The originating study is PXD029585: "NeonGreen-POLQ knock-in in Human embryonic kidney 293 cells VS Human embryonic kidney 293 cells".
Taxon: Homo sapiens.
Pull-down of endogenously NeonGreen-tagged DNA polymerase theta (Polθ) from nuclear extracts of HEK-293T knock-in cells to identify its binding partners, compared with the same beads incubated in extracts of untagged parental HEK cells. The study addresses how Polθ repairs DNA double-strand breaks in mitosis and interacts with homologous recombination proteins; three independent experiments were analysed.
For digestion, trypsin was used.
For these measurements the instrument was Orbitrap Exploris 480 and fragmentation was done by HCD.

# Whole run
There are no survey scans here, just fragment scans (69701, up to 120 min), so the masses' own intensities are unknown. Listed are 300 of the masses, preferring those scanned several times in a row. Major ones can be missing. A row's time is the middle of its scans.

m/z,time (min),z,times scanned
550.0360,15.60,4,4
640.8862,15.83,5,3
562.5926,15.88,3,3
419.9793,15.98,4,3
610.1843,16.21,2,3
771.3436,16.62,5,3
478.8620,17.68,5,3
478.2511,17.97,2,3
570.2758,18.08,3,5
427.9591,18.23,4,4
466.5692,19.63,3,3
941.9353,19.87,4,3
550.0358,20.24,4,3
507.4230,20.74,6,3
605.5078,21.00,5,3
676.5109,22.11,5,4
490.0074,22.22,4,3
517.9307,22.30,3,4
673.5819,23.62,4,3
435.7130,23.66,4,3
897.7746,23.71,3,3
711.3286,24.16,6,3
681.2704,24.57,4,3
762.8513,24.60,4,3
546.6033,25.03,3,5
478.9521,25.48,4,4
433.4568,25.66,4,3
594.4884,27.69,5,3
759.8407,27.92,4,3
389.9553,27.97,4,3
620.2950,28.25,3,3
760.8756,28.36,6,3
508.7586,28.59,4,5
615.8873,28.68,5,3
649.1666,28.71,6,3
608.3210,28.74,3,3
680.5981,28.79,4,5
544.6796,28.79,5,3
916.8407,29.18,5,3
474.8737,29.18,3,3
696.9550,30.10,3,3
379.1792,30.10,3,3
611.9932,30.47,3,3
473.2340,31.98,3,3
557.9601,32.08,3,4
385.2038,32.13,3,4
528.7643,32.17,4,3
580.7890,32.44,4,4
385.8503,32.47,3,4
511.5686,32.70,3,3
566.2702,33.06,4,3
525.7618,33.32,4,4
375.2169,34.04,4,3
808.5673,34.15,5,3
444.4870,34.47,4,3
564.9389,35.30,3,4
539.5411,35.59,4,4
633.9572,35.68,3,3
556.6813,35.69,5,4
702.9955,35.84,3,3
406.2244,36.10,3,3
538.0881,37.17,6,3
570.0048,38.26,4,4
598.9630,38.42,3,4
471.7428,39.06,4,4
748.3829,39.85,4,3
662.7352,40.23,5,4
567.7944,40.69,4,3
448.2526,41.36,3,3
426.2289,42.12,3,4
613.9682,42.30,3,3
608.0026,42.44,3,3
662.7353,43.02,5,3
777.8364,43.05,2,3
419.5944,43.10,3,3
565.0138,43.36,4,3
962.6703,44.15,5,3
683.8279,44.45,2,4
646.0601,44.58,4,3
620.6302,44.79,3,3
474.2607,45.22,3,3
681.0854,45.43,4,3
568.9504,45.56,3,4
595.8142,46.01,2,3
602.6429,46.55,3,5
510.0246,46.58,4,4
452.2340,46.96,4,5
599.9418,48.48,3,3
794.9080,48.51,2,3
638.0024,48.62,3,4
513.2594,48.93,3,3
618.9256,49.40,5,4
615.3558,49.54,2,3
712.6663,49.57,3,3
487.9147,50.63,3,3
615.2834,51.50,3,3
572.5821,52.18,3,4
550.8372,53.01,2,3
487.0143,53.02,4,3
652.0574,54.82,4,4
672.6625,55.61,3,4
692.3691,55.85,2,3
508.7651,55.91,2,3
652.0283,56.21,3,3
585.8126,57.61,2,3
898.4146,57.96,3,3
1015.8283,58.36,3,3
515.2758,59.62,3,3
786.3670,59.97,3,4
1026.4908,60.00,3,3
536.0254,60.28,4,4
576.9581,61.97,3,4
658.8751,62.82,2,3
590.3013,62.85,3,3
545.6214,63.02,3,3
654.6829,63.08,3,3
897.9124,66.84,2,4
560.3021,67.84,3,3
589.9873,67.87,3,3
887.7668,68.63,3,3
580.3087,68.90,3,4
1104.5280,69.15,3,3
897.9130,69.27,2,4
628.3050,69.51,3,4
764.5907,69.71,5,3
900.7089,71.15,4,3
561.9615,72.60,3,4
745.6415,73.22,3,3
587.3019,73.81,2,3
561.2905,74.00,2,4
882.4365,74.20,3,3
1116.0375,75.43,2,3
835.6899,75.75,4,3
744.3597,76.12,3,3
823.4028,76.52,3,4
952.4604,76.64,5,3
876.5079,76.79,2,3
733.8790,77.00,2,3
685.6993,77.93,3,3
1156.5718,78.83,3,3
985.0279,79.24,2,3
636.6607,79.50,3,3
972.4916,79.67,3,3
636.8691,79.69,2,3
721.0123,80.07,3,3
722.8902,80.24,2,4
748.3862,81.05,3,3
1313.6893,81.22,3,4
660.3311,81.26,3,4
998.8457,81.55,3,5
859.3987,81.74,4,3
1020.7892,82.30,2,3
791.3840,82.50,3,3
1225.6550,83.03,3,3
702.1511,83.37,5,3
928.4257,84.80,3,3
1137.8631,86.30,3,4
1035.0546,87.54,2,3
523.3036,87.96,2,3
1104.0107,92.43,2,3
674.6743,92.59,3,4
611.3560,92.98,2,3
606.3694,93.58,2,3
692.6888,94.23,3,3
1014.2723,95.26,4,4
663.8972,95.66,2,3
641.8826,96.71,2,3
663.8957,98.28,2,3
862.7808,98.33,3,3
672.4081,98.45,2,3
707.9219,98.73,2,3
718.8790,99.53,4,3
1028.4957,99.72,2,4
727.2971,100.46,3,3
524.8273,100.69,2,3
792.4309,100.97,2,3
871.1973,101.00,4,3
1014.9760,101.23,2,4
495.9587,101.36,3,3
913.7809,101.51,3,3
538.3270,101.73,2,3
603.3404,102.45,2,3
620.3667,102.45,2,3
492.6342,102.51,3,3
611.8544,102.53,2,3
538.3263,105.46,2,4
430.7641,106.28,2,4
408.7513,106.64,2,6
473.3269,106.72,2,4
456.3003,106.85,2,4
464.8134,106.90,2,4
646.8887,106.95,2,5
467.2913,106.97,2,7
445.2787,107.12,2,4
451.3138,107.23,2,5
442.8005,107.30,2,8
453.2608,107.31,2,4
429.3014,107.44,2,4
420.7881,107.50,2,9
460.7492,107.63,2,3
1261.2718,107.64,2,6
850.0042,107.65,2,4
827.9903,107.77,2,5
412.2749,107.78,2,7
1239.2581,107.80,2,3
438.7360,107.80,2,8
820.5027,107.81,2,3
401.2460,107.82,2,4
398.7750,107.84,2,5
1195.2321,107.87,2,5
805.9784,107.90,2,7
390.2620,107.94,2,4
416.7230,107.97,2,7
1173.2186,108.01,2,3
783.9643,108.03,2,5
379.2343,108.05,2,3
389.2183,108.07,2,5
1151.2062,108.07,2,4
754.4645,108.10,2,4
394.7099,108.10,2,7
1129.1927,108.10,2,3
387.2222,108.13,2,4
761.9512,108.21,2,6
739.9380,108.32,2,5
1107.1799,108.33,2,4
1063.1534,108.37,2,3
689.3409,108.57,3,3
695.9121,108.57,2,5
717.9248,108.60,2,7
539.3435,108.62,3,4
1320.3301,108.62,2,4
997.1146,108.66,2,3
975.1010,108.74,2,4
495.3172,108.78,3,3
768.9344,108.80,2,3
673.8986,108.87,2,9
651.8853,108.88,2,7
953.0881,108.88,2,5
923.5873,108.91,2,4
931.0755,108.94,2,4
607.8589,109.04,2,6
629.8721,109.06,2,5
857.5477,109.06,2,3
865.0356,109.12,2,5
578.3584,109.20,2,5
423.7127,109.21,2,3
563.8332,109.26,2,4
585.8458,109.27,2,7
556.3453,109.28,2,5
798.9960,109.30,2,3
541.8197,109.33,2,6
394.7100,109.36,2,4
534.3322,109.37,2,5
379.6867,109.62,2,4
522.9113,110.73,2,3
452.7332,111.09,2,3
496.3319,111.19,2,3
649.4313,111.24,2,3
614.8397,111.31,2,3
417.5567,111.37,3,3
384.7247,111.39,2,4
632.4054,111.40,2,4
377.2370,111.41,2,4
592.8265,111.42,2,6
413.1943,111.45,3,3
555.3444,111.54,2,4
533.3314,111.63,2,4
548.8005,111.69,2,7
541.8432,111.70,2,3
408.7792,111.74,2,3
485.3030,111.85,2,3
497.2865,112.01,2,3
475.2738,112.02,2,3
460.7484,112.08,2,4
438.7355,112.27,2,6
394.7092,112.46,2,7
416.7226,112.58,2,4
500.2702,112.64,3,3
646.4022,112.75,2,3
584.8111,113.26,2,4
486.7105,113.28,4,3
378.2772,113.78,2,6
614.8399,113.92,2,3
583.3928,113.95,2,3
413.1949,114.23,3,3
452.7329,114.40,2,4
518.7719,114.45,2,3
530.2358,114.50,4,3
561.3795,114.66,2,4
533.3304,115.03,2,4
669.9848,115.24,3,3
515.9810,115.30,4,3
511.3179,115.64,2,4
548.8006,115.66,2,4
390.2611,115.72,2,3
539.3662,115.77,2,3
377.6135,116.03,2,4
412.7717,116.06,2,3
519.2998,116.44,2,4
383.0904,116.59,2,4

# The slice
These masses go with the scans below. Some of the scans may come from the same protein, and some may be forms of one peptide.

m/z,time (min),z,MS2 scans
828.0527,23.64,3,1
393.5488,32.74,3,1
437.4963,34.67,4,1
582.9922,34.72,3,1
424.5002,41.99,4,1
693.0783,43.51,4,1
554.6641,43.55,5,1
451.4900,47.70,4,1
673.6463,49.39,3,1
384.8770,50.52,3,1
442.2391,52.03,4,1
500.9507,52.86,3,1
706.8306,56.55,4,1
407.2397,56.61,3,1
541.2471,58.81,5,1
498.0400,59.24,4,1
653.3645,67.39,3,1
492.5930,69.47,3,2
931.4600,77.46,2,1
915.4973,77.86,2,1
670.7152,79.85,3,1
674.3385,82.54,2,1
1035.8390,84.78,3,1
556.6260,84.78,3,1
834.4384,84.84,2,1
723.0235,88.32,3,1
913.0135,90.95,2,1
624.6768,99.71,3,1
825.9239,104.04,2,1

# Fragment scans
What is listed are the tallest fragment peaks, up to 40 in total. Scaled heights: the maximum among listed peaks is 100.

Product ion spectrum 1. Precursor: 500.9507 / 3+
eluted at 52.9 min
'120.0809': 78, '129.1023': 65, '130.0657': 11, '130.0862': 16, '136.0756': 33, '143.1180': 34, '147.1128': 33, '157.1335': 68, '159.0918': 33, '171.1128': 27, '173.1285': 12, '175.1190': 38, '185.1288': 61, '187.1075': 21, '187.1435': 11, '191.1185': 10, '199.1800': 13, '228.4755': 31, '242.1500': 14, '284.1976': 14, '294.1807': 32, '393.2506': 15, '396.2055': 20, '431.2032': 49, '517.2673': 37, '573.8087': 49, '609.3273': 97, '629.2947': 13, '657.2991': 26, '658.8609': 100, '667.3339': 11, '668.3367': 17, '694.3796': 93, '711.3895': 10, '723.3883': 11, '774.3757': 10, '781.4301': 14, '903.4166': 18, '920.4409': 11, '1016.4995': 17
Fragment ions: 143.12 (internal AV-28) | 157.13 (a2) | 171.11 (internal AV) | 175.12 (y1) | 185.13 (b2) | 242.15 (internal AVA) | 284.20 (b3) | 396.21 (y6^2) | 517.27 (y8^2) | 573.81 (y9^2) | 609.33 (y10^2) | 658.86 (y11^2) | 694.38 (y12^2) | 774.38 (y6-17) | 903.42 (y7-17) | 920.44 (y7) | 1016.50 (y8-17)
Best candidate: IAVAILEETTRER
Estimated probability: 99%
From: RANBP2-like and GRIP domain-containing protein 5/6 (RGPD5, Q99666)

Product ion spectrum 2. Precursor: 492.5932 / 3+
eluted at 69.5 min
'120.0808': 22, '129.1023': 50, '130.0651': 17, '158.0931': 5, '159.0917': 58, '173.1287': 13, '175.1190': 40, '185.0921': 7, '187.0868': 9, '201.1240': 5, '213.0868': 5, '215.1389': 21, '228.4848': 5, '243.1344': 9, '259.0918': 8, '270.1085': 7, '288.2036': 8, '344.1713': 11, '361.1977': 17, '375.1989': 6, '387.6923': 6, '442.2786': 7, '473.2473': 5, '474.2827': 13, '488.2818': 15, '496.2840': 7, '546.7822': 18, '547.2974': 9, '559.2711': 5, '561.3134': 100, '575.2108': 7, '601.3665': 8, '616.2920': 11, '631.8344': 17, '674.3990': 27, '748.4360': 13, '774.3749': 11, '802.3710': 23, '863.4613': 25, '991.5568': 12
Fragment ions: 158.09 (y1-17) | 159.09 (W immonium) | 173.13 (internal IS-28) | 175.12 (y1) | 201.12 (internal IS) | 344.17 (y2-17) | 361.20 (y2) | 474.28 (y3) | 559.27 (b5) | 561.31 (y4) | 616.29 (b6) | 674.40 (y5) | 774.37 (a7) | 802.37 (b7)
Best candidate: KVSEDGWISLWR
Estimated probability: 99%
From: Mitochondrial glutathione transporter SLC25A40 (SLC25A40, Q8TBP6)

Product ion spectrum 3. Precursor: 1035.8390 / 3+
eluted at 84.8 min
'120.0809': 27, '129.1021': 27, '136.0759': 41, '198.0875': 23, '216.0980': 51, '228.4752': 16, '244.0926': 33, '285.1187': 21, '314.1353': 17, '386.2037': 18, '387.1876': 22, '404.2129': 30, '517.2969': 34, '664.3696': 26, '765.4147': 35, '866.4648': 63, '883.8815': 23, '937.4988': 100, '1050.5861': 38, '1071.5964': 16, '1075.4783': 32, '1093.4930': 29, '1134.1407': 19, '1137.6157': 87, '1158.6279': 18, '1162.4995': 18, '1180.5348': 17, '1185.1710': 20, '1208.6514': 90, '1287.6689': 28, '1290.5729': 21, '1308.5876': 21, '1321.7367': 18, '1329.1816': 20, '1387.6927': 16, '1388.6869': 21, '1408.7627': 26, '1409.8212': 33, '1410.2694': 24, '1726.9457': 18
Fragment ions: 120.08 (F immonium) | 129.10 (y1-18) | 136.08 (Y immonium) | 198.09 (internal SQ-18) | 216.10 (internal SQ) | 314.14 (b3-18) | 386.20 (y3-18) | 387.19 (y3-17) | 404.21 (y3) | 517.30 (y4) | 664.37 (y5) | 765.41 (y6) | 866.46 (y7) | 883.88 (b16-18^2) | 937.50 (y8) | 1050.59 (y9) | 1075.48 (b9-18) | 1093.49 (b9) | 1137.62 (y10) | 1162.50 (b10-18) | 1180.53 (b10) | 1208.65 (y11) | 1290.57 (b11-18) | 1308.59 (b11) | 1321.74 (y12) | 1387.69 (y25^2) | 1408.76 (y13)
Best candidate: ETTYQFHSVSQSSSQSLASLATTFLQEK
Estimated probability: 99%
From: Mitochondrial nucleoid-associated protein 1 (MTNAP1, Q9BSJ5)

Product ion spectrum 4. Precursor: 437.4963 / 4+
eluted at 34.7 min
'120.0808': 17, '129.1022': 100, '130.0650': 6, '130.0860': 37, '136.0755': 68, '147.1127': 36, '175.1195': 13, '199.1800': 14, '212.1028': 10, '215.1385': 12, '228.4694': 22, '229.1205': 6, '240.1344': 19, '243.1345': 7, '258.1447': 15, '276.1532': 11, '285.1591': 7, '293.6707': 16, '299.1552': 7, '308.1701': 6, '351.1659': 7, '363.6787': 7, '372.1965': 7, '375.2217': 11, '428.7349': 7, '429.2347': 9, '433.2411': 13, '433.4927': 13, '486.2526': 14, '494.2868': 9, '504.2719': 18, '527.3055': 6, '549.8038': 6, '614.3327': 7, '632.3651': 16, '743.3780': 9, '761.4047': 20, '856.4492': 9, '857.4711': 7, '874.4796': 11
Fragment ions: 129.10 (b2^2) | 130.09 (y1-17) | 136.08 (Y immonium) | 147.11 (y1) | 212.10 (internal PN) | 215.14 (internal EL-28) | 243.13 (internal EL) | 258.14 (y2-18) | 276.15 (y2) | 308.17 (y5-17^2) | 372.20 (b6-17^2) | 375.22 (y3) | 428.73 (b7-17^2) | 429.23 (y7-17^2) | 433.24 (precursor-17^4) | 433.49 (precursor-17^4 13C) | 486.25 (y4-18) | 494.29 (y8^2) | 504.27 (y4) | 549.80 (b9-17^2) | 614.33 (b5-17) | 632.37 (y5) | 743.38 (b6-17) | 761.40 (y6) | 856.45 (b7-17) | 857.47 (y7-17) | 874.48 (y7)
Best candidate: KKPNYELLEKEVEK
Estimated probability: 99%
From: Cyclin-L1 (CCNL1, Q9UK58)

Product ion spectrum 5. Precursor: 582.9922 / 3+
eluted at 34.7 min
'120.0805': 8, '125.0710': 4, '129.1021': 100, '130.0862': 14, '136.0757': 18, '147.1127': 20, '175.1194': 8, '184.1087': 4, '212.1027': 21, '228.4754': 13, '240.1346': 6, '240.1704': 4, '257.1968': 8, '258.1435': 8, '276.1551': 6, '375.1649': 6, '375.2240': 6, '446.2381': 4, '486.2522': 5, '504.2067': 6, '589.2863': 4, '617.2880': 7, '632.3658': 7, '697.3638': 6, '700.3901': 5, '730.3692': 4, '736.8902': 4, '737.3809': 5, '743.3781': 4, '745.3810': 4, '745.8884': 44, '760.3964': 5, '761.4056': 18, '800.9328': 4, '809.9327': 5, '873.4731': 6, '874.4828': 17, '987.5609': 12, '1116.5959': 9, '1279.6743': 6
The same neutral mass as scan 4, in a different charge state and at about the same time. The peaks in common include scan 4's b2^2, y1, y2, y3, y5, y6 and y7.
Fragment ions: 129.10 (b2^2) | 130.09 (y1-17) | 136.08 (Y immonium) | 147.11 (y1) | 184.11 (internal PN-28) | 212.10 (internal PN) | 240.17 (b2-17) | 257.20 (b2) | 258.14 (y2-18) | 276.16 (y2) | 375.16 (internal PNY) | 375.22 (y3) | 486.25 (y4-18) | 504.21 (internal PNYE) | 617.29 (internal PNYEL) | 632.37 (y5) | 697.36 (y11^2) | 736.89 (y12-18^2) | 737.38 (y12-17^2) | 743.38 (b6-17) | 745.89 (y12^2) | 760.40 (b6) | 761.41 (y6) | 800.93 (b13^2) | 809.93 (y13^2) | 873.47 (b7) | 874.48 (y7) | 987.56 (y8) | 1279.67 (y10)
Best candidate: KKPNYELLEKEVEK
Estimated probability: 99%
From: Cyclin-L1 (CCNL1, Q9UK58)

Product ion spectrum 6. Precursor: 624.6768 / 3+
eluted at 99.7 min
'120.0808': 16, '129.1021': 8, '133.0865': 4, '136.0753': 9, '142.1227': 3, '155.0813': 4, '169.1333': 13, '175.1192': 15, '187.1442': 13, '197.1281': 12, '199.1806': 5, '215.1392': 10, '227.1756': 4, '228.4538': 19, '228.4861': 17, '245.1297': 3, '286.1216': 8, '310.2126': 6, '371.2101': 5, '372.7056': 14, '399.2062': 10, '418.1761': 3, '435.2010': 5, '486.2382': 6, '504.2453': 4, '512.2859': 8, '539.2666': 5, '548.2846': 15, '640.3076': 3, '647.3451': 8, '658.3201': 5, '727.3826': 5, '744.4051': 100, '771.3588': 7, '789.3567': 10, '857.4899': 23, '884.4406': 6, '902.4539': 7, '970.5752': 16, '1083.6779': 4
Fragment ions: 155.08 (internal PG) | 175.12 (y1) | 187.14 (a2) | 197.13 (b2-18) | 199.18 (internal IL-28) | 215.14 (b2) | 227.18 (internal IL) | 245.13 (internal MI) | 286.12 (internal PGM) | 310.21 (internal LPV) | 372.71 (y6^2) | 399.21 (internal PGMI) | 418.18 (y3-17) | 435.20 (y3) | 486.24 (b5-18) | 504.25 (b5) | 512.29 (internal PGMIL) | 548.28 (y4) | 640.31 (b7-18) | 647.35 (y5) | 658.32 (b7) | 727.38 (y6-17) | 744.41 (y6) | 771.36 (b8-18) | 789.36 (b8) | 857.49 (y7) | 884.44 (b9-18) | 902.45 (b9) | 970.58 (y8)
Best candidate: ITMSAPGMILLPVIMER
Estimated probability: 99%
From: Sideroflexin-2 (SFXN2, Q96NB2)

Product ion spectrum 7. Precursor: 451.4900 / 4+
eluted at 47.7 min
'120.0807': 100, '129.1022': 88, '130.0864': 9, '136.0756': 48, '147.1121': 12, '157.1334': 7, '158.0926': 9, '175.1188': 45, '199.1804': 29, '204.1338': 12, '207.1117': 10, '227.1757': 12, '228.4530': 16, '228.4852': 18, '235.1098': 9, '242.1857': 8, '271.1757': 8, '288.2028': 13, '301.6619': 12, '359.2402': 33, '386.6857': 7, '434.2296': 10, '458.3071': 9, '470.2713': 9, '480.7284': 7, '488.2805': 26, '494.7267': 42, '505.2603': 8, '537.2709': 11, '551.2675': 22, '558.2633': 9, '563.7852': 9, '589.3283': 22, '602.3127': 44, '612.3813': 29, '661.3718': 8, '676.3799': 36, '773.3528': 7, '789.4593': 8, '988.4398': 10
Fragment ions: 120.08 (F immonium) | 158.09 (y1-17) | 175.12 (y1) | 199.18 (internal LL-28) | 207.11 (a2) | 227.18 (internal LL) | 235.11 (b2) | 271.18 (y2-17) | 288.20 (y2) | 359.24 (y3) | 470.27 (y4-18) | 488.28 (y4) | 494.73 (b8^2) | 551.27 (b9^2) | 589.33 (y5) | 661.37 (y11-17^2) | 988.44 (b8)
Best candidate: FSTEHRTELLTEALR
Estimated probability: 99%
From: DnaJ homolog subfamily C member 13 (DNAJC13, O75165)

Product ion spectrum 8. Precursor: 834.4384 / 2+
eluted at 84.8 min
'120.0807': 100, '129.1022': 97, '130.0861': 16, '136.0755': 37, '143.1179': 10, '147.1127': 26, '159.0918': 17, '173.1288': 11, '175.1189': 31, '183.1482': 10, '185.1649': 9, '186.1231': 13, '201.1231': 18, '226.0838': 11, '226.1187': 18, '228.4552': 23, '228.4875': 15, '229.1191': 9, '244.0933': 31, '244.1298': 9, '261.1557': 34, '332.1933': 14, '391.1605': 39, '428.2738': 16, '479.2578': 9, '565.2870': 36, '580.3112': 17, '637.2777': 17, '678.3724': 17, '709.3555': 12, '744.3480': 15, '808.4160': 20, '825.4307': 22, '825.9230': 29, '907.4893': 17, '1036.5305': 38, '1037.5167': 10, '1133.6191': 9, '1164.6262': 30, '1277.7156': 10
Fragment ions: 120.08 (F immonium) | 129.10 (y1-18) | 130.09 (y1-17) | 147.11 (y1) | 201.12 (internal EV-28) | 226.08 (b2-18) | 229.12 (internal EV) | 244.09 (b2) | 244.13 (y2-17) | 261.16 (y2) | 332.19 (y3) | 391.16 (b3) | 479.26 (y4) | 580.31 (y5) | 709.36 (y6) | 744.35 (b6-17) | 808.42 (y7) | 825.43 (precursor-18^2) | 825.92 (precursor-17^2) | 907.49 (y8) | 1036.53 (y9) | 1164.63 (y10) | 1277.72 (y11)
Best candidate: QDFLKEVVETFANK
Estimated probability: 99%
From: RANBP2-like and GRIP domain-containing protein 5/6 (RGPD5, Q99666) (or a close relative)

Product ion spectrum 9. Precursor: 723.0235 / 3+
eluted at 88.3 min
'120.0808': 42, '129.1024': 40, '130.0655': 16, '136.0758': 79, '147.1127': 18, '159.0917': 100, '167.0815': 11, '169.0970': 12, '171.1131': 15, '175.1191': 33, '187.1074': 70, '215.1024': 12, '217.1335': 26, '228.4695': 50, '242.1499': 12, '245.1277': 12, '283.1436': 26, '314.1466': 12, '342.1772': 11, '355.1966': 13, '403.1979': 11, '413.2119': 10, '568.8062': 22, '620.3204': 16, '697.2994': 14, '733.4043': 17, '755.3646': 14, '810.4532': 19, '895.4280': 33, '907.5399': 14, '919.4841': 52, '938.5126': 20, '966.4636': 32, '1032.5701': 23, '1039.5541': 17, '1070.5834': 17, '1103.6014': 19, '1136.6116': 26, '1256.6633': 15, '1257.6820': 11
Fragment ions: 120.08 (F immonium) | 129.10 (y1-18) | 136.08 (Y immonium) | 147.11 (y1) | 159.09 (W immonium) | 187.11 (a2) | 215.10 (b2) | 403.20 (internal PFSA) | 620.32 (y9-17^2) | 697.30 (internal PFSAMY) | 1070.58 (y8) | 1256.66 (y9)
Best candidate: DVPFSAMYWYNYEILKK
Estimated probability: 90%
From: Mitochondrial glutathione transporter SLC25A40 (SLC25A40, Q8TBP6)

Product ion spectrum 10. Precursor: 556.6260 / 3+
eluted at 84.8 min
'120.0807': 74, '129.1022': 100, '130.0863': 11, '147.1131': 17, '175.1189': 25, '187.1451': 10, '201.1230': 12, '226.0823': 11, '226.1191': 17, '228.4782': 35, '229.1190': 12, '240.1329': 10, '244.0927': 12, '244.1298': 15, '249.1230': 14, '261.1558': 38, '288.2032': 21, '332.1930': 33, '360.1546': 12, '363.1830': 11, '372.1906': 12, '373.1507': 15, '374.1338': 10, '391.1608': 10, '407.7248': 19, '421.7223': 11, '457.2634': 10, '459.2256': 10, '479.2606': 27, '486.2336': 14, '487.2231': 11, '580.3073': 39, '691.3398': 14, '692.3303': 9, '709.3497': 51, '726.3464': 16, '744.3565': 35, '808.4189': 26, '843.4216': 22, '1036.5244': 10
Same neutral mass as scan 8, in a different charge state and at about the same time. Shared peaks include that scan's y1, y2, y3, y4, y5, y6, y7 and y9.
Fragment ions: 120.08 (F immonium) | 129.10 (y1-18) | 130.09 (y1-17) | 147.11 (y1) | 201.12 (internal EV-28) | 226.08 (b2-18) | 229.12 (internal EV) | 240.13 (y4^2) | 244.09 (b2) | 244.13 (y2-17) | 249.12 (internal TF) | 261.16 (y2) | 332.19 (y3) | 372.19 (b6-18^2) | 373.15 (b3-18) | 374.13 (b3-17) | 391.16 (b3) | 421.72 (b7-18^2) | 479.26 (y4) | 486.23 (b4-18) | 487.22 (b4-17) | 580.31 (y5) | 691.34 (y6-18) | 692.33 (y6-17) | 709.35 (y6) | 744.36 (b6-17) | 808.42 (y7) | 843.42 (b7-17) | 1036.52 (y9)
Best candidate: QDFLKEVVETFANK
Estimated probability: 99%
From: RANBP2-like and GRIP domain-containing protein 5/6 (RGPD5, Q99666) (or a close relative)

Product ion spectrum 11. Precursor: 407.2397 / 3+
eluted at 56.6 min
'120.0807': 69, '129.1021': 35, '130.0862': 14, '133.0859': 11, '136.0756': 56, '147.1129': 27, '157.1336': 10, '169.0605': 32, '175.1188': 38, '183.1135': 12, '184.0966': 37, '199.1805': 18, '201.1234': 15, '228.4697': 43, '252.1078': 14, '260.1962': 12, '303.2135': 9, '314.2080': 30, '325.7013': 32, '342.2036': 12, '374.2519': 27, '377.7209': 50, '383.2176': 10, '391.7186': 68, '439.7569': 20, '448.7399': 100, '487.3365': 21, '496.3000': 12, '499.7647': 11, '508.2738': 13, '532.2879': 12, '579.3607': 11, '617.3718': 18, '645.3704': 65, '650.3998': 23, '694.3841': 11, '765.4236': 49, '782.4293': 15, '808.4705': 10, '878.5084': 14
Fragment ions: 136.08 (Y immonium) | 175.12 (y1) | 201.12 (a2) | 314.21 (a3) | 342.20 (b3) | 374.25 (y3) | 383.22 (y6^2) | 439.76 (y7^2) | 496.30 (y8^2) | 765.42 (y6) | 878.51 (y7)
Best candidate: DLLIEVYKAR
Estimated probability: 98%
From: Cyclic AMP-dependent transcription factor ATF-5 (ATF5, Q9Y2D1)

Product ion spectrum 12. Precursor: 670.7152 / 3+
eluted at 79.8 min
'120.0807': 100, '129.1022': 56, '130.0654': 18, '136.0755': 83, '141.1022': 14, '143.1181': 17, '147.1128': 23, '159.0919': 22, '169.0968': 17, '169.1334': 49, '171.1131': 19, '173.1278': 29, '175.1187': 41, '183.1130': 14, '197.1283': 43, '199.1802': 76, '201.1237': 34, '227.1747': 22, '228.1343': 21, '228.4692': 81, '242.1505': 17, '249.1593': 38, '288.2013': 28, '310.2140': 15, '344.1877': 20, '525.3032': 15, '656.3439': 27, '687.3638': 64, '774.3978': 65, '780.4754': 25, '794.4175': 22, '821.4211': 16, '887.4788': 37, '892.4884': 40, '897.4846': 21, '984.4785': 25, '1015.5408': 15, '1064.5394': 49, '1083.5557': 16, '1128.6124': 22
Fragment ions: 129.10 (y1-18) | 147.11 (y1) | 199.18 (a2) | 227.17 (b2) | 310.21 (internal LPV) | 344.19 (y6^2) | 525.30 (internal PVINT) | 656.34 (internal PVINTM) | 687.36 (y6) | 774.40 (y7) | 794.42 (y14^2) | 887.48 (y8) | 892.49 (y16^2) | 1015.54 (y9) | 1128.61 (y10)
Best candidate: LLPVINTMLQLSPEEKGK
Estimated probability: 90%
From: RANBP2-like and GRIP domain-containing protein 5/6 (RGPD5, Q99666) (or a close relative)

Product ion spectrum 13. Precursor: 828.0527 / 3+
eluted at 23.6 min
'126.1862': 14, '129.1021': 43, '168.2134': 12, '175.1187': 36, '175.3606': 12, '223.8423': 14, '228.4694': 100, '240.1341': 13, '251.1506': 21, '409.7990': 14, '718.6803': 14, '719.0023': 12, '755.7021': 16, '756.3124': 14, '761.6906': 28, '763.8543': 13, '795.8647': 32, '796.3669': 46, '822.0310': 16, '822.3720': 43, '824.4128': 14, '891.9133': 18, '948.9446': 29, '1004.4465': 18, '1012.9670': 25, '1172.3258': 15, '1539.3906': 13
Fragment ions: nothing assigned
Best candidate: no reliable match

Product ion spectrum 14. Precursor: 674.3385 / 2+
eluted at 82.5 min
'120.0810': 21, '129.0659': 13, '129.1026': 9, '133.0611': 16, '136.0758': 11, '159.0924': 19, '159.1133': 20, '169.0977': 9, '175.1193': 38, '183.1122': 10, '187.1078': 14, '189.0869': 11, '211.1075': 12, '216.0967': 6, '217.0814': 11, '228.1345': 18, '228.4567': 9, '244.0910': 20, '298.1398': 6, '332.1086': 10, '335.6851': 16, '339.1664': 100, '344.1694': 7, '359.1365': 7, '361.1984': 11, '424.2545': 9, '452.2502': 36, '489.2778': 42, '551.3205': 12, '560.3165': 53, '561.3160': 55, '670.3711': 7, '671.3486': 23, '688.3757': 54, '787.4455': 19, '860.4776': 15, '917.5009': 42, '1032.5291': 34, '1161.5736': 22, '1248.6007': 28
Relative to scan 2, this peptide measures about 128.10 Da lighter. The peaks in common include that scan's y1, y2 and y4.
Fragment ions: 159.09 (W immonium) | 159.11 (a2) | 169.10 (b2-18) | 175.12 (y1) | 187.11 (b2) | 298.14 (b3-18) | 332.11 (internal SED) | 344.17 (y2-17) | 359.14 (internal DGW) | 361.20 (y2) | 561.32 (y4) | 860.48 (y6) | 917.50 (y7) | 1032.53 (y8) | 1161.57 (y9) | 1248.60 (y10)
Best candidate: VSEDGWISLWR
Estimated probability: 99%
From: Mitochondrial glutathione transporter SLC25A40 (SLC25A40, Q8TBP6)

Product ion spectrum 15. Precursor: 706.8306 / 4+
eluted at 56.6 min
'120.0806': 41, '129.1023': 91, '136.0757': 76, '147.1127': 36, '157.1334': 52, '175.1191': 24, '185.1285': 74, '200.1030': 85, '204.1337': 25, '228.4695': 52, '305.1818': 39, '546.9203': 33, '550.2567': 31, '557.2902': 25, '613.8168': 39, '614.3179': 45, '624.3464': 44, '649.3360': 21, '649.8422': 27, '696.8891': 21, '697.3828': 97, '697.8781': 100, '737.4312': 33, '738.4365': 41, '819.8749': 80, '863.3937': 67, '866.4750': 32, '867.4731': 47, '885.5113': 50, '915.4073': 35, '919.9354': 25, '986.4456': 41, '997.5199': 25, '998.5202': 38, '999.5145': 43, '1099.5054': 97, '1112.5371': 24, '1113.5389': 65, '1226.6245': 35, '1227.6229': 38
Fragment ions: 129.10 (y1-18) | 136.08 (Y immonium) | 147.11 (y1) | 546.92 (y13^3) | 557.29 (b5) | 819.87 (y13^2) | 863.39 (y14^2) | 915.41 (b8) | 919.94 (y15^2) | 986.45 (b9)
Best candidate: KAEDIENDALSPEEQEECRNYLTK
Estimated probability: 90%
From: RANBP2-like and GRIP domain-containing protein 5/6 (RGPD5, Q99666) (or a close relative)
Probable co-eluting peptide: LALDMEISAYRK [z=2] - 185.13 (b2) | 624.35 (y5) | 737.43 (y6) | 866.48 (y7) | 997.52 (y8) | 1112.54 (y9)

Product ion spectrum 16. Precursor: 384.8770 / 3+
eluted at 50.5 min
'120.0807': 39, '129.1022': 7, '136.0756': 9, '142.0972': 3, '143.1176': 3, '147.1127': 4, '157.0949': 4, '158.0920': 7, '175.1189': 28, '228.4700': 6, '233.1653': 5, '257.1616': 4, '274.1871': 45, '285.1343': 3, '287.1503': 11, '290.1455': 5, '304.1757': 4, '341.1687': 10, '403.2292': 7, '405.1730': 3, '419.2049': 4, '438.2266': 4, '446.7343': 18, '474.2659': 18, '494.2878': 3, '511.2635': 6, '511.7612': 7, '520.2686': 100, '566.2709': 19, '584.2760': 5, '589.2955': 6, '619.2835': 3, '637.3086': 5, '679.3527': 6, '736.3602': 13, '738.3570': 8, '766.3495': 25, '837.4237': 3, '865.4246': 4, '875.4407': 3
Fragment ions: 120.08 (F immonium) | 158.09 (y1-17) | 175.12 (y1) | 233.17 (a2) | 257.16 (y2-17) | 274.19 (y2) | 304.18 (internal FR) | 403.23 (y3) | 419.20 (internal RFD) | 446.73 (y7^2) | 474.27 (y4) | 511.26 (y8-18^2) | 511.76 (y8-18^2 13C) | 520.27 (y8^2) | 566.27 (internal FRFD) | 589.30 (y5) | 679.35 (b5) | 736.36 (y6) | 875.44 (y7-17)
Best candidate: LFRFDAEVR
Estimated probability: 99%
From: RANBP2-like and GRIP domain-containing protein 5/6 (RGPD5, Q99666) (or a close relative)

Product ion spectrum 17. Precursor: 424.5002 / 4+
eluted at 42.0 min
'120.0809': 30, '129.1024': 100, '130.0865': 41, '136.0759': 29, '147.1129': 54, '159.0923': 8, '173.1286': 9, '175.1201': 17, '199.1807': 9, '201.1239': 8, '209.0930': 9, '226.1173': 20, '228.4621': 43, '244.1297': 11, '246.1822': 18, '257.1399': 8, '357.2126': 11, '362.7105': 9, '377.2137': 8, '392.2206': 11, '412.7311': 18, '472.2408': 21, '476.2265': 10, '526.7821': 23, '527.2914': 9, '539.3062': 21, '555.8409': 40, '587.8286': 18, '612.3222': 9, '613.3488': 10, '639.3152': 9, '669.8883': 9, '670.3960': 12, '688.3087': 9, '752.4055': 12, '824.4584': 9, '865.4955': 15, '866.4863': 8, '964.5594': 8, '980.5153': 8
Fragment ions: 129.10 (y1-18) | 130.09 (y1-17) | 147.11 (y1) | 201.12 (a2) | 246.18 (y2) | 357.21 (b3) | 472.24 (internal DKID) | 527.29 (internal RQEL) | 555.84 (y9^2) | 612.32 (b10^2) | 613.35 (y10^2) | 669.89 (y11^2) | 670.40 (y11^2 13C) | 752.41 (internal PQRQEL)
Best candidate: LDKIDPQRQELLVK
Estimated probability: 90%
From: Mitochondrial nucleoid-associated protein 1 (MTNAP1, Q9BSJ5)

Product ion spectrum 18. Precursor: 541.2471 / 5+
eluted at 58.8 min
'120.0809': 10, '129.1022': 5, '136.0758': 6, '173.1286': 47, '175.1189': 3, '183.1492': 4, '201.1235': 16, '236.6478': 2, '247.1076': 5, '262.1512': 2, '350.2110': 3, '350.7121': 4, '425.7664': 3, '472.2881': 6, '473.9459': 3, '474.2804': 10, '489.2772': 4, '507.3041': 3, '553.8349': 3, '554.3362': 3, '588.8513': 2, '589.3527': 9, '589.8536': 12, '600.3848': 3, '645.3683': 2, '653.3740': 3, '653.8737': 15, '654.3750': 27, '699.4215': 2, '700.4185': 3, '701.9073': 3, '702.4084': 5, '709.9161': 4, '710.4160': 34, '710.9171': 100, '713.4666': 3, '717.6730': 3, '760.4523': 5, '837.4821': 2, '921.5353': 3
Fragment ions: 120.08 (F immonium) | 136.08 (Y immonium) | 175.12 (y1) | 236.65 (y4^2) | 262.15 (y2) | 425.77 (y7^2) | 472.29 (y4) | 600.38 (y5) | 713.47 (y6) | 717.67 (y19^3)
Best candidate: QYEMGECT[Dehydrated]RGGFCNFM[Oxidation]HLKPISR
Estimated probability: 10%
Not ruled out: QYE[Dehydrated]M[Oxidation]GECTRGGFCNFMHLKPISR, probability 10%; QYEMGE[Dehydrated]CTRGGFCNFM[Oxidation]HLKPISR, probability 10%; QYE[Dehydrated]MGECTRGGFCNFM[Oxidation]HLKPISR, probability 10%; something else, probability 60%
From: Splicing factor U2AF 35 kDa subunit (U2AF1, Q01081), if the peptide is right

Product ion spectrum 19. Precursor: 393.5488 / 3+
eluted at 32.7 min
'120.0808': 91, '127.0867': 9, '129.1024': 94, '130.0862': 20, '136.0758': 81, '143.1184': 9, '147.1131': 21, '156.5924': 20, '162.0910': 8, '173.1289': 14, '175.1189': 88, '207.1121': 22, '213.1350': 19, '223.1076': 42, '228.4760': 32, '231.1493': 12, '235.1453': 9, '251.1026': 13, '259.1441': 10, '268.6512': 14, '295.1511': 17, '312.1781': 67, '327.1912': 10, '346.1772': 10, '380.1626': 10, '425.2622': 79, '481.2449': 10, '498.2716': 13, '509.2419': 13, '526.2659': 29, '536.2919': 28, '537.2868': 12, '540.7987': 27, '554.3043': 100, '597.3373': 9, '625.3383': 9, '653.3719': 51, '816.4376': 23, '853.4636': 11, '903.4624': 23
Fragment ions: 120.08 (F immonium) | 136.08 (Y immonium) | 156.59 (y2^2) | 175.12 (y1) | 213.14 (y3^2) | 223.11 (internal SY-28) | 251.10 (internal SY) | 259.14 (b2-17) | 268.65 (y4-18^2) | 295.15 (y2-17) | 312.18 (y2) | 327.19 (y5^2) | 346.18 (b3-17) | 425.26 (y3) | 498.27 (a4) | 509.24 (b4-17) | 526.27 (b4) | 536.29 (y4-18) | 554.30 (y4) | 597.34 (a5) | 625.34 (b5) | 653.37 (y5) | 816.44 (y6) | 903.46 (y7)
Best candidate: KFSYVELHR
Estimated probability: 99%
From: Mitochondrial glutathione transporter SLC25A40 (SLC25A40, Q8TBP6)

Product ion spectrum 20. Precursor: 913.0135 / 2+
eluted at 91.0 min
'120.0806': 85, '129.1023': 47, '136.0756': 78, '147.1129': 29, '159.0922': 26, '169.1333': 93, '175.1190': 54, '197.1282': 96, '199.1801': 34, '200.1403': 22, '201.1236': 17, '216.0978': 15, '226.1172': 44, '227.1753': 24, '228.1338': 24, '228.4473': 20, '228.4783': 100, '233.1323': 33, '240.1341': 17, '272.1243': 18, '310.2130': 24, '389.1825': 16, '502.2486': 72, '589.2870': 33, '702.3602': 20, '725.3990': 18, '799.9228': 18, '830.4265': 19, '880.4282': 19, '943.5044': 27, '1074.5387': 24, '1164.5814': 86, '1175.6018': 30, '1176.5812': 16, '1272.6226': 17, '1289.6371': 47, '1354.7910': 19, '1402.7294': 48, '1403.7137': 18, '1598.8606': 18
Relative to scan 12, this peptide measures about 185.11 Da lighter. Shared peaks include scan 12's b2 and y1. Shifted by that mass: scan 12's y6 to 502.25 (y4 here), y7 to 589.29 (y5 here), y8 to 702.36 (y6 here), y9 to 830.43 (y7 here), y10 to 943.50 (y8 here).
Fragment ions: 129.10 (y1-18) | 147.11 (y1) | 199.18 (a2) | 227.18 (b2) | 310.21 (internal LPV) | 502.25 (y4) | 589.29 (y5) | 702.36 (y6) | 799.92 (y14^2) | 830.43 (y7) | 943.50 (y8) | 1074.54 (y9) | 1175.60 (y10) | 1272.62 (y11-17) | 1289.64 (y11) | 1402.73 (y12) | 1598.86 (y14)
Best candidate: LLPVINTMLQLSPEEK
Estimated probability: 99%
From: RANBP2-like and GRIP domain-containing protein 5/6 (RGPD5, Q99666) (or a close relative)

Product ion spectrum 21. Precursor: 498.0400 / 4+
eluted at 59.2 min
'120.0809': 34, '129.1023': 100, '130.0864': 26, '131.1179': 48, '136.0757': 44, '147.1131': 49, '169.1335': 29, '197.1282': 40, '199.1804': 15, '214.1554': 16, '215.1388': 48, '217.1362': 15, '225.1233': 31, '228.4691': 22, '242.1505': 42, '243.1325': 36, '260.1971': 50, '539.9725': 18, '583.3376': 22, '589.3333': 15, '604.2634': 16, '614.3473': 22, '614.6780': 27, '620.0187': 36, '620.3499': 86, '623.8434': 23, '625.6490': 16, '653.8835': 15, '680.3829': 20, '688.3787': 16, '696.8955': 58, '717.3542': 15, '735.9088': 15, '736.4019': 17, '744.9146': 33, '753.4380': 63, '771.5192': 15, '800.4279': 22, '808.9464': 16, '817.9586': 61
Fragment ions: 129.10 (y1-18) | 130.09 (y1-17) | 136.08 (Y immonium) | 147.11 (y1) | 260.20 (y2) | 623.84 (b11^2) | 680.38 (b12^2)
Best candidate: KLTEADAYLQILIEQLK
Estimated probability: 65%
Not ruled out: something else, probability 35%
From: Oxysterol-binding protein-related protein 9 (OSBPL9, Q96SU4), if the peptide is right

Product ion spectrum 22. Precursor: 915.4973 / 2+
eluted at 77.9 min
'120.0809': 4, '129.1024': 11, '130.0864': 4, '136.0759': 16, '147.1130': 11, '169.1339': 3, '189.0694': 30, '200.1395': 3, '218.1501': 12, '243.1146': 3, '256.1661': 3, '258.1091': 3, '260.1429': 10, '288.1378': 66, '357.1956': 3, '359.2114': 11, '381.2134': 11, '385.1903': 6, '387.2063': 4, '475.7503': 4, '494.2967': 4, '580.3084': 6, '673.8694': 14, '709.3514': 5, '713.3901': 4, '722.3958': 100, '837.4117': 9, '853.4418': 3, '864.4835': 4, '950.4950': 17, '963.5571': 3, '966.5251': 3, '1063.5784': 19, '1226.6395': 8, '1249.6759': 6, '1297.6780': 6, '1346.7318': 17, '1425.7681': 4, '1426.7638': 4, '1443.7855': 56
Fragment ions: 129.10 (y1-18) | 130.09 (y1-17) | 136.08 (Y immonium) | 147.11 (y1) | 189.07 (b2) | 200.14 (y2-18) | 218.15 (y2) | 256.17 (internal GVV) | 258.11 (internal EQ) | 260.14 (a3) | 288.14 (b3) | 359.21 (a4) | 381.21 (y3) | 387.21 (b4) | 494.30 (y4) | 580.31 (internal PPGTQV) | 673.87 (y12^2) | 713.39 (y13-18^2) | 722.40 (y13^2) | 864.48 (y7) | 963.56 (y8) | 1249.68 (y11) | 1346.73 (y12) | 1425.77 (y13-18) | 1426.76 (y13-17) | 1443.79 (y13)
Best candidate: MGVVPPGTQVEQLLYAK
Estimated probability: 99%
From: Sideroflexin-2 (SFXN2, Q96NB2)

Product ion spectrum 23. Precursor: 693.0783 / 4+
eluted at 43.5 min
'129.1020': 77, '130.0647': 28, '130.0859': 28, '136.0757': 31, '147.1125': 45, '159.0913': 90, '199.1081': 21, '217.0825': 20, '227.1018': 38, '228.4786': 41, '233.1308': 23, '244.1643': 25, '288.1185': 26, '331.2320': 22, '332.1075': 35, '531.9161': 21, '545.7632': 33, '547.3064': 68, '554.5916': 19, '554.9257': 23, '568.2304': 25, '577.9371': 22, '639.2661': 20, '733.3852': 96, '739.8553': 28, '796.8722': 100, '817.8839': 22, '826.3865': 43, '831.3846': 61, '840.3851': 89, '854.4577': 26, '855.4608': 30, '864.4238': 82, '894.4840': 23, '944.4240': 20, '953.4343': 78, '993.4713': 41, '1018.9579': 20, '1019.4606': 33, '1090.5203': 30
Fragment ions: 129.10 (y1-18) | 130.09 (y1-17) | 147.11 (y1) | 159.09 (W immonium) | 199.11 (internal PE-28) | 217.08 (b2) | 227.10 (internal PE) | 288.12 (internal SEA) | 331.23 (y3) | 332.11 (b3) | 545.76 (y9^2) | 547.31 (y5) | 568.23 (b5) | 639.27 (b6) | 733.39 (y6) | 739.86 (b14^2) | 796.87 (b15^2) | 831.38 (b16-18^2) | 840.39 (b16^2) | 864.42 (y7) | 944.42 (b18-18^2) | 953.43 (b18^2) | 993.47 (y8) | 1018.96 (b19^2) | 1019.46 (b19^2 13C) | 1090.52 (y9)
Best candidate: TDDVHAKDNTRPGANSPEMWSEAIK
Estimated probability: 99%
From: ATP-dependent RNA helicase DDX1 (DDX1, Q92499)

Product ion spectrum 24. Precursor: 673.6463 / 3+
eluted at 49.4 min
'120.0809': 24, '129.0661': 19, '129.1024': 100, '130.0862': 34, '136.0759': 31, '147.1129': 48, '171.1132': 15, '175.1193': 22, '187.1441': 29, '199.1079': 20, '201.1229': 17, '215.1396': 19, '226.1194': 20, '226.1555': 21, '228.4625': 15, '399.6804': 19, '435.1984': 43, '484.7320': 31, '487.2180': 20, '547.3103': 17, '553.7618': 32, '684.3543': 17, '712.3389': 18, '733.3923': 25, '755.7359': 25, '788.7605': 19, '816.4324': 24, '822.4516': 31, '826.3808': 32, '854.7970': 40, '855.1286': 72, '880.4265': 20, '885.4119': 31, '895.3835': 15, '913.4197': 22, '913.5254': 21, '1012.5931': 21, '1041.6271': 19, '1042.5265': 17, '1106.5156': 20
Against scan 23, the neutral mass is about 750.37 Da lighter. Shared peaks include scan 23's y1, y5 and y6.
Fragment ions: 129.10 (y1-18) | 130.09 (y1-17) | 147.11 (y1) | 226.12 (internal PGA) | 487.22 (b4) | 547.31 (y5) | 553.76 (y9^2) | 712.34 (b7) | 733.39 (y6) | 826.38 (b8) | 880.43 (y7) | 913.42 (b9) | 1042.53 (y9-64) | 1106.52 (y9)
Best candidate: DNTRPGANSPEM[Oxidation]WSEAIK
Estimated probability: 90%
From: ATP-dependent RNA helicase DDX1 (DDX1, Q92499)

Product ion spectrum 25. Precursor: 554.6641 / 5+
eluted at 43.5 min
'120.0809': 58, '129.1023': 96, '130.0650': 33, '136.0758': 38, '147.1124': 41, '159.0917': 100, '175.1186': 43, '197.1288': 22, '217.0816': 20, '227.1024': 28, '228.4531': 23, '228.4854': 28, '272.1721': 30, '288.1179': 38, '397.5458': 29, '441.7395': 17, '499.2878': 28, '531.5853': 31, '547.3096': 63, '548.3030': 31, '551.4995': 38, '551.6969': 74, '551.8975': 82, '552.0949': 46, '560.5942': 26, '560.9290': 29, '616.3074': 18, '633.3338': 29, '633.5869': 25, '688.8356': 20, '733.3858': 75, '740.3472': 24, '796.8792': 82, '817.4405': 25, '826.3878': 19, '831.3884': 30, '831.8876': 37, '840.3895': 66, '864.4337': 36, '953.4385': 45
Same neutral mass as scan 23, at another charge and at about the same time. The peaks in common include that scan's b2, b15^2, b16^2, b18^2, y1, y5, y6 and y7.
Fragment ions: 129.10 (y1-18) | 147.11 (y1) | 159.09 (W immonium) | 217.08 (b2) | 227.10 (internal PE) | 288.12 (internal SEA) | 531.59 (b15^3) | 547.31 (y5) | 560.59 (b16^3) | 560.93 (b16^3 13C) | 733.39 (y6) | 796.88 (b15^2) | 831.39 (b16-18^2) | 831.89 (b16-17^2) | 840.39 (b16^2) | 864.43 (y7) | 953.44 (b18^2)
Best candidate: TDDVHAKDNTRPGANSPEMWSEAIK
Estimated probability: 90%
From: ATP-dependent RNA helicase DDX1 (DDX1, Q92499)

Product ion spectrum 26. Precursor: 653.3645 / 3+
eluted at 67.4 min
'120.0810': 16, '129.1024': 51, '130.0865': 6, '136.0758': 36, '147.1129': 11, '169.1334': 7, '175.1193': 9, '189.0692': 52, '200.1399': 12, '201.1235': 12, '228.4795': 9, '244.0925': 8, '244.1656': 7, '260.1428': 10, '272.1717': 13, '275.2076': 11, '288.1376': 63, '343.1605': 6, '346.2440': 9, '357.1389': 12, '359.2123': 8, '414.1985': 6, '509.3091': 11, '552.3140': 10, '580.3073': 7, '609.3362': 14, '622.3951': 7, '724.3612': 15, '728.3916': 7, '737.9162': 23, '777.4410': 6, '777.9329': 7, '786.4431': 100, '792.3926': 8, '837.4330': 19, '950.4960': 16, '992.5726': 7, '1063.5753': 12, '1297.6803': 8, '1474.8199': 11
Against scan 22, the neutral mass is about 128.09 Da heavier. The peaks in common include scan 22's b2, b3 and y1. Shifted by that mass: that scan's y2 to 346.24 (y3 here), y3 to 509.31 (y4 here), y4 to 622.40 (y5 here), y7 to 992.57 (y8 here), y12 to 1474.82 (y13 here).
Fragment ions: 129.10 (y1-18) | 130.09 (y1-17) | 136.08 (Y immonium) | 147.11 (y1) | 189.07 (b2) | 200.14 (internal AK) | 260.14 (a3) | 275.21 (y2) | 288.14 (b3) | 346.24 (y3) | 509.31 (y4) | 580.31 (internal PPGTQV) | 622.40 (y5) | 737.92 (y13^2) | 777.44 (y14-18^2) | 777.93 (y14-17^2) | 786.44 (y14^2) | 992.57 (y8) | 1474.82 (y13)
Best candidate: MGVVPPGTQVEQLLYAKK
Estimated probability: 99%
From: Sideroflexin-2 (SFXN2, Q96NB2)

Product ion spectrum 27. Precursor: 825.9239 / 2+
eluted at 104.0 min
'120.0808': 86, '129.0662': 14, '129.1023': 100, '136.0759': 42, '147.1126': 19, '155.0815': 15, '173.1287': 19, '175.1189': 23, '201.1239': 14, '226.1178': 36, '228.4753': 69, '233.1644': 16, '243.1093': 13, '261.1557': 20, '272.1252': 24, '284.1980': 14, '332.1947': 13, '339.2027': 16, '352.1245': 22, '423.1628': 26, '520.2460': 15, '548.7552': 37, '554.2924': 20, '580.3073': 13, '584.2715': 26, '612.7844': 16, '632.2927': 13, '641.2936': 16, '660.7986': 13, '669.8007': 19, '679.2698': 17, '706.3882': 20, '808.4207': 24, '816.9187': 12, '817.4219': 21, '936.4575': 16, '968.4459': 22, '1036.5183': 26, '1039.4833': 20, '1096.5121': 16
Against scan 10, the neutral mass is about 17.02 Da lighter. Shared peaks include that scan's y1, y2, y3, y5, y7 and y9.
Fragment ions: 120.08 (F immonium) | 129.10 (y1-18) | 147.11 (y1) | 261.16 (y2) | 332.19 (y3) | 580.31 (y5) | 808.42 (y7) | 816.92 (precursor-18^2) | 817.42 (precursor-18^2 13C) | 1036.52 (y9)
Best candidate: [Gln->pyro-Glu]-QDFLKEVVETFANK
Estimated probability: 90%
From: RANBP2-like and GRIP domain-containing protein 5/6 (RGPD5, Q99666) (or a close relative)

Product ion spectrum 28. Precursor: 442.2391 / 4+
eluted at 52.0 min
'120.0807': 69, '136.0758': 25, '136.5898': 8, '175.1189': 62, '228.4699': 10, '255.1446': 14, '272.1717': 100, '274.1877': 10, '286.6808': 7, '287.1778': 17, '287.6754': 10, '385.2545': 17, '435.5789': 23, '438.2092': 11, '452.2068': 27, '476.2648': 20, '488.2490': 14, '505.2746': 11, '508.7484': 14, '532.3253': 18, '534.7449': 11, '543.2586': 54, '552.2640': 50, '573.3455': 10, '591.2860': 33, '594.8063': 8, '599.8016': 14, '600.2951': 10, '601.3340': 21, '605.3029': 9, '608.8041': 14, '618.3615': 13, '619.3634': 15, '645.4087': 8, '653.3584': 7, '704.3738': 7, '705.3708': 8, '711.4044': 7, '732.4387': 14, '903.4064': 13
Fragment ions: 120.08 (F immonium) | 136.59 (y2^2) | 175.12 (y1) | 255.14 (y2-17) | 272.17 (y2) | 385.25 (y3) | 452.21 (b8-18^2) | 508.75 (b9-18^2) | 532.33 (y4) | 552.26 (b10-18^2) | 608.80 (b11-18^2) | 645.41 (y5) | 711.40 (y12^2) | 732.44 (y6) | 903.41 (b8-18)
Best candidate: ESQGERPHLSLFIPR
Estimated probability: 99%
From: Mitochondrial nucleoid-associated protein 1 (MTNAP1, Q9BSJ5)

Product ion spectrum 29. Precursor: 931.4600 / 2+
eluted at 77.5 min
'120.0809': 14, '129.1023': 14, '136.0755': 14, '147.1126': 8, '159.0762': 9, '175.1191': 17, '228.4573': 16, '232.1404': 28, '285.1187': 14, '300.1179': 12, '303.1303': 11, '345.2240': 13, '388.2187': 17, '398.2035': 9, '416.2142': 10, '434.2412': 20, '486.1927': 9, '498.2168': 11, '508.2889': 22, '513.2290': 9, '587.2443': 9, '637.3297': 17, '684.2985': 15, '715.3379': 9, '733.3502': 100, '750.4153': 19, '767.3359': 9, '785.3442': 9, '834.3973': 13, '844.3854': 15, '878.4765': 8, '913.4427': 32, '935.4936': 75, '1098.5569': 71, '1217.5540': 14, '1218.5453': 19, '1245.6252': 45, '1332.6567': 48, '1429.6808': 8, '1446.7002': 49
Fragment ions: 120.08 (F immonium) | 136.08 (Y immonium) | 159.08 (b2) | 175.12 (y1) | 232.14 (y2) | 285.12 (b4-18) | 303.13 (b4) | 345.22 (y3) | 388.22 (a5) | 398.20 (b5-18) | 416.21 (b5) | 508.29 (y4) | 513.23 (b6-17) | 637.33 (y5) | 715.34 (y12-17^2) | 750.42 (y6) | 878.48 (y7) | 935.49 (y8) | 1098.56 (y9) | 1245.63 (y10) | 1332.66 (y11) | 1429.68 (y12-17) | 1446.70 (y12)
Best candidate: TGSGLNSFYGQLEYIGR
Estimated probability: 99%
From: RANBP2-like and GRIP domain-containing protein 5/6 (RGPD5, Q99666) (or a close relative)

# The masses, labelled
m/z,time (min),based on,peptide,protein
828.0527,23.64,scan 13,no label,-
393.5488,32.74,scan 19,KFSYVELHR,SLC25A40
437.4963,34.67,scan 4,KKPNYELLEKEVEK,CCNL1
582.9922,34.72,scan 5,KKPNYELLEKEVEK,CCNL1
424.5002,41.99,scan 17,LDKIDPQRQELLVK,MTNAP1
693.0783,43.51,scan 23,TDDVHAKDNTRPGANSPEMWSEAIK,DDX1
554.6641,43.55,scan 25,TDDVHAKDNTRPGANSPEMWSEAIK,DDX1
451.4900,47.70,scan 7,FSTEHRTELLTEALR,DNAJC13
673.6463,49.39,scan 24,DNTRPGANSPEM[Oxidation]WSEAIK,DDX1
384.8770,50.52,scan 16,LFRFDAEVR,RGPD5 (or a close relative)
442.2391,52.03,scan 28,ESQGERPHLSLFIPR,MTNAP1
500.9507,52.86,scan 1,IAVAILEETTRER,RGPD5
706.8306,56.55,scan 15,KAEDIENDALSPEEQEECRNYLTK,RGPD5 (or a close relative)
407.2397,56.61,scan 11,DLLIEVYKAR,ATF5
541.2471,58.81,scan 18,QYEMGECT[Dehydrated]RGGFCNFM[Oxidation]HLKPISR (only a guess),"U2AF1, if the peptide is right"
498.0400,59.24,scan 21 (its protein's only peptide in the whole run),KLTEADAYLQILIEQLK (uncertain),"OSBPL9, if the peptide is right (rests on one peptide)"
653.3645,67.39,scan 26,MGVVPPGTQVEQLLYAKK,SFXN2
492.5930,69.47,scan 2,KVSEDGWISLWR,SLC25A40
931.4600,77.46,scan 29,TGSGLNSFYGQLEYIGR,RGPD5 (or a close relative)
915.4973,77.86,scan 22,MGVVPPGTQVEQLLYAK,SFXN2
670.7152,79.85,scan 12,LLPVINTMLQLSPEEKGK,RGPD5 (or a close relative)
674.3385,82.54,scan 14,VSEDGWISLWR,SLC25A40
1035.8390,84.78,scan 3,ETTYQFHSVSQSSSQSLASLATTFLQEK,MTNAP1
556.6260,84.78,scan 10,QDFLKEVVETFANK,RGPD5 (or a close relative)
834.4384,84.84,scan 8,QDFLKEVVETFANK,RGPD5 (or a close relative)
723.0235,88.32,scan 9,DVPFSAMYWYNYEILKK,SLC25A40
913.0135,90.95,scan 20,LLPVINTMLQLSPEEK,RGPD5 (or a close relative)
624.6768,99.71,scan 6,ITMSAPGMILLPVIMER,SFXN2
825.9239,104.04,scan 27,[Gln->pyro-Glu]-QDFLKEVVETFANK,RGPD5 (or a close relative)

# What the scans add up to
- Scans 1, 8, 10, 12, 15, 16, 20, 27 and 29: 7 peptides of RANBP2-like and GRIP domain-containing protein 5/6 (RGPD5, Q99666). These scans cover residues 367-380, 586-602, 690-713, 1066-1074, 1491-1503 and 1731-1748 of its 1765 residues. 6 of the peptides could also come from a close relative.
- Scans 2, 9, 14 and 19: 4 peptides of Mitochondrial glutathione transporter SLC25A40 (SLC25A40, Q8TBP6). These scans cover residues 173-181, 186-197 and 206-222 of its 338 residues.
- Scans 3, 17 and 28: 3 peptides of Mitochondrial nucleoid-associated protein 1 (MTNAP1, Q9BSJ5). These scans cover residues 206-219 and 345-387 of its 609 residues.
- Scans 6, 22 and 26: 3 peptides of Sideroflexin-2 (SFXN2, Q96NB2). These scans cover residues 55-72 and 233-249 of its 322 residues.
- Scans 23, 24 and 25: 2 peptides of ATP-dependent RNA helicase DDX1 (DDX1, Q92499). These scans cover residues 466-490 of its 740 residues.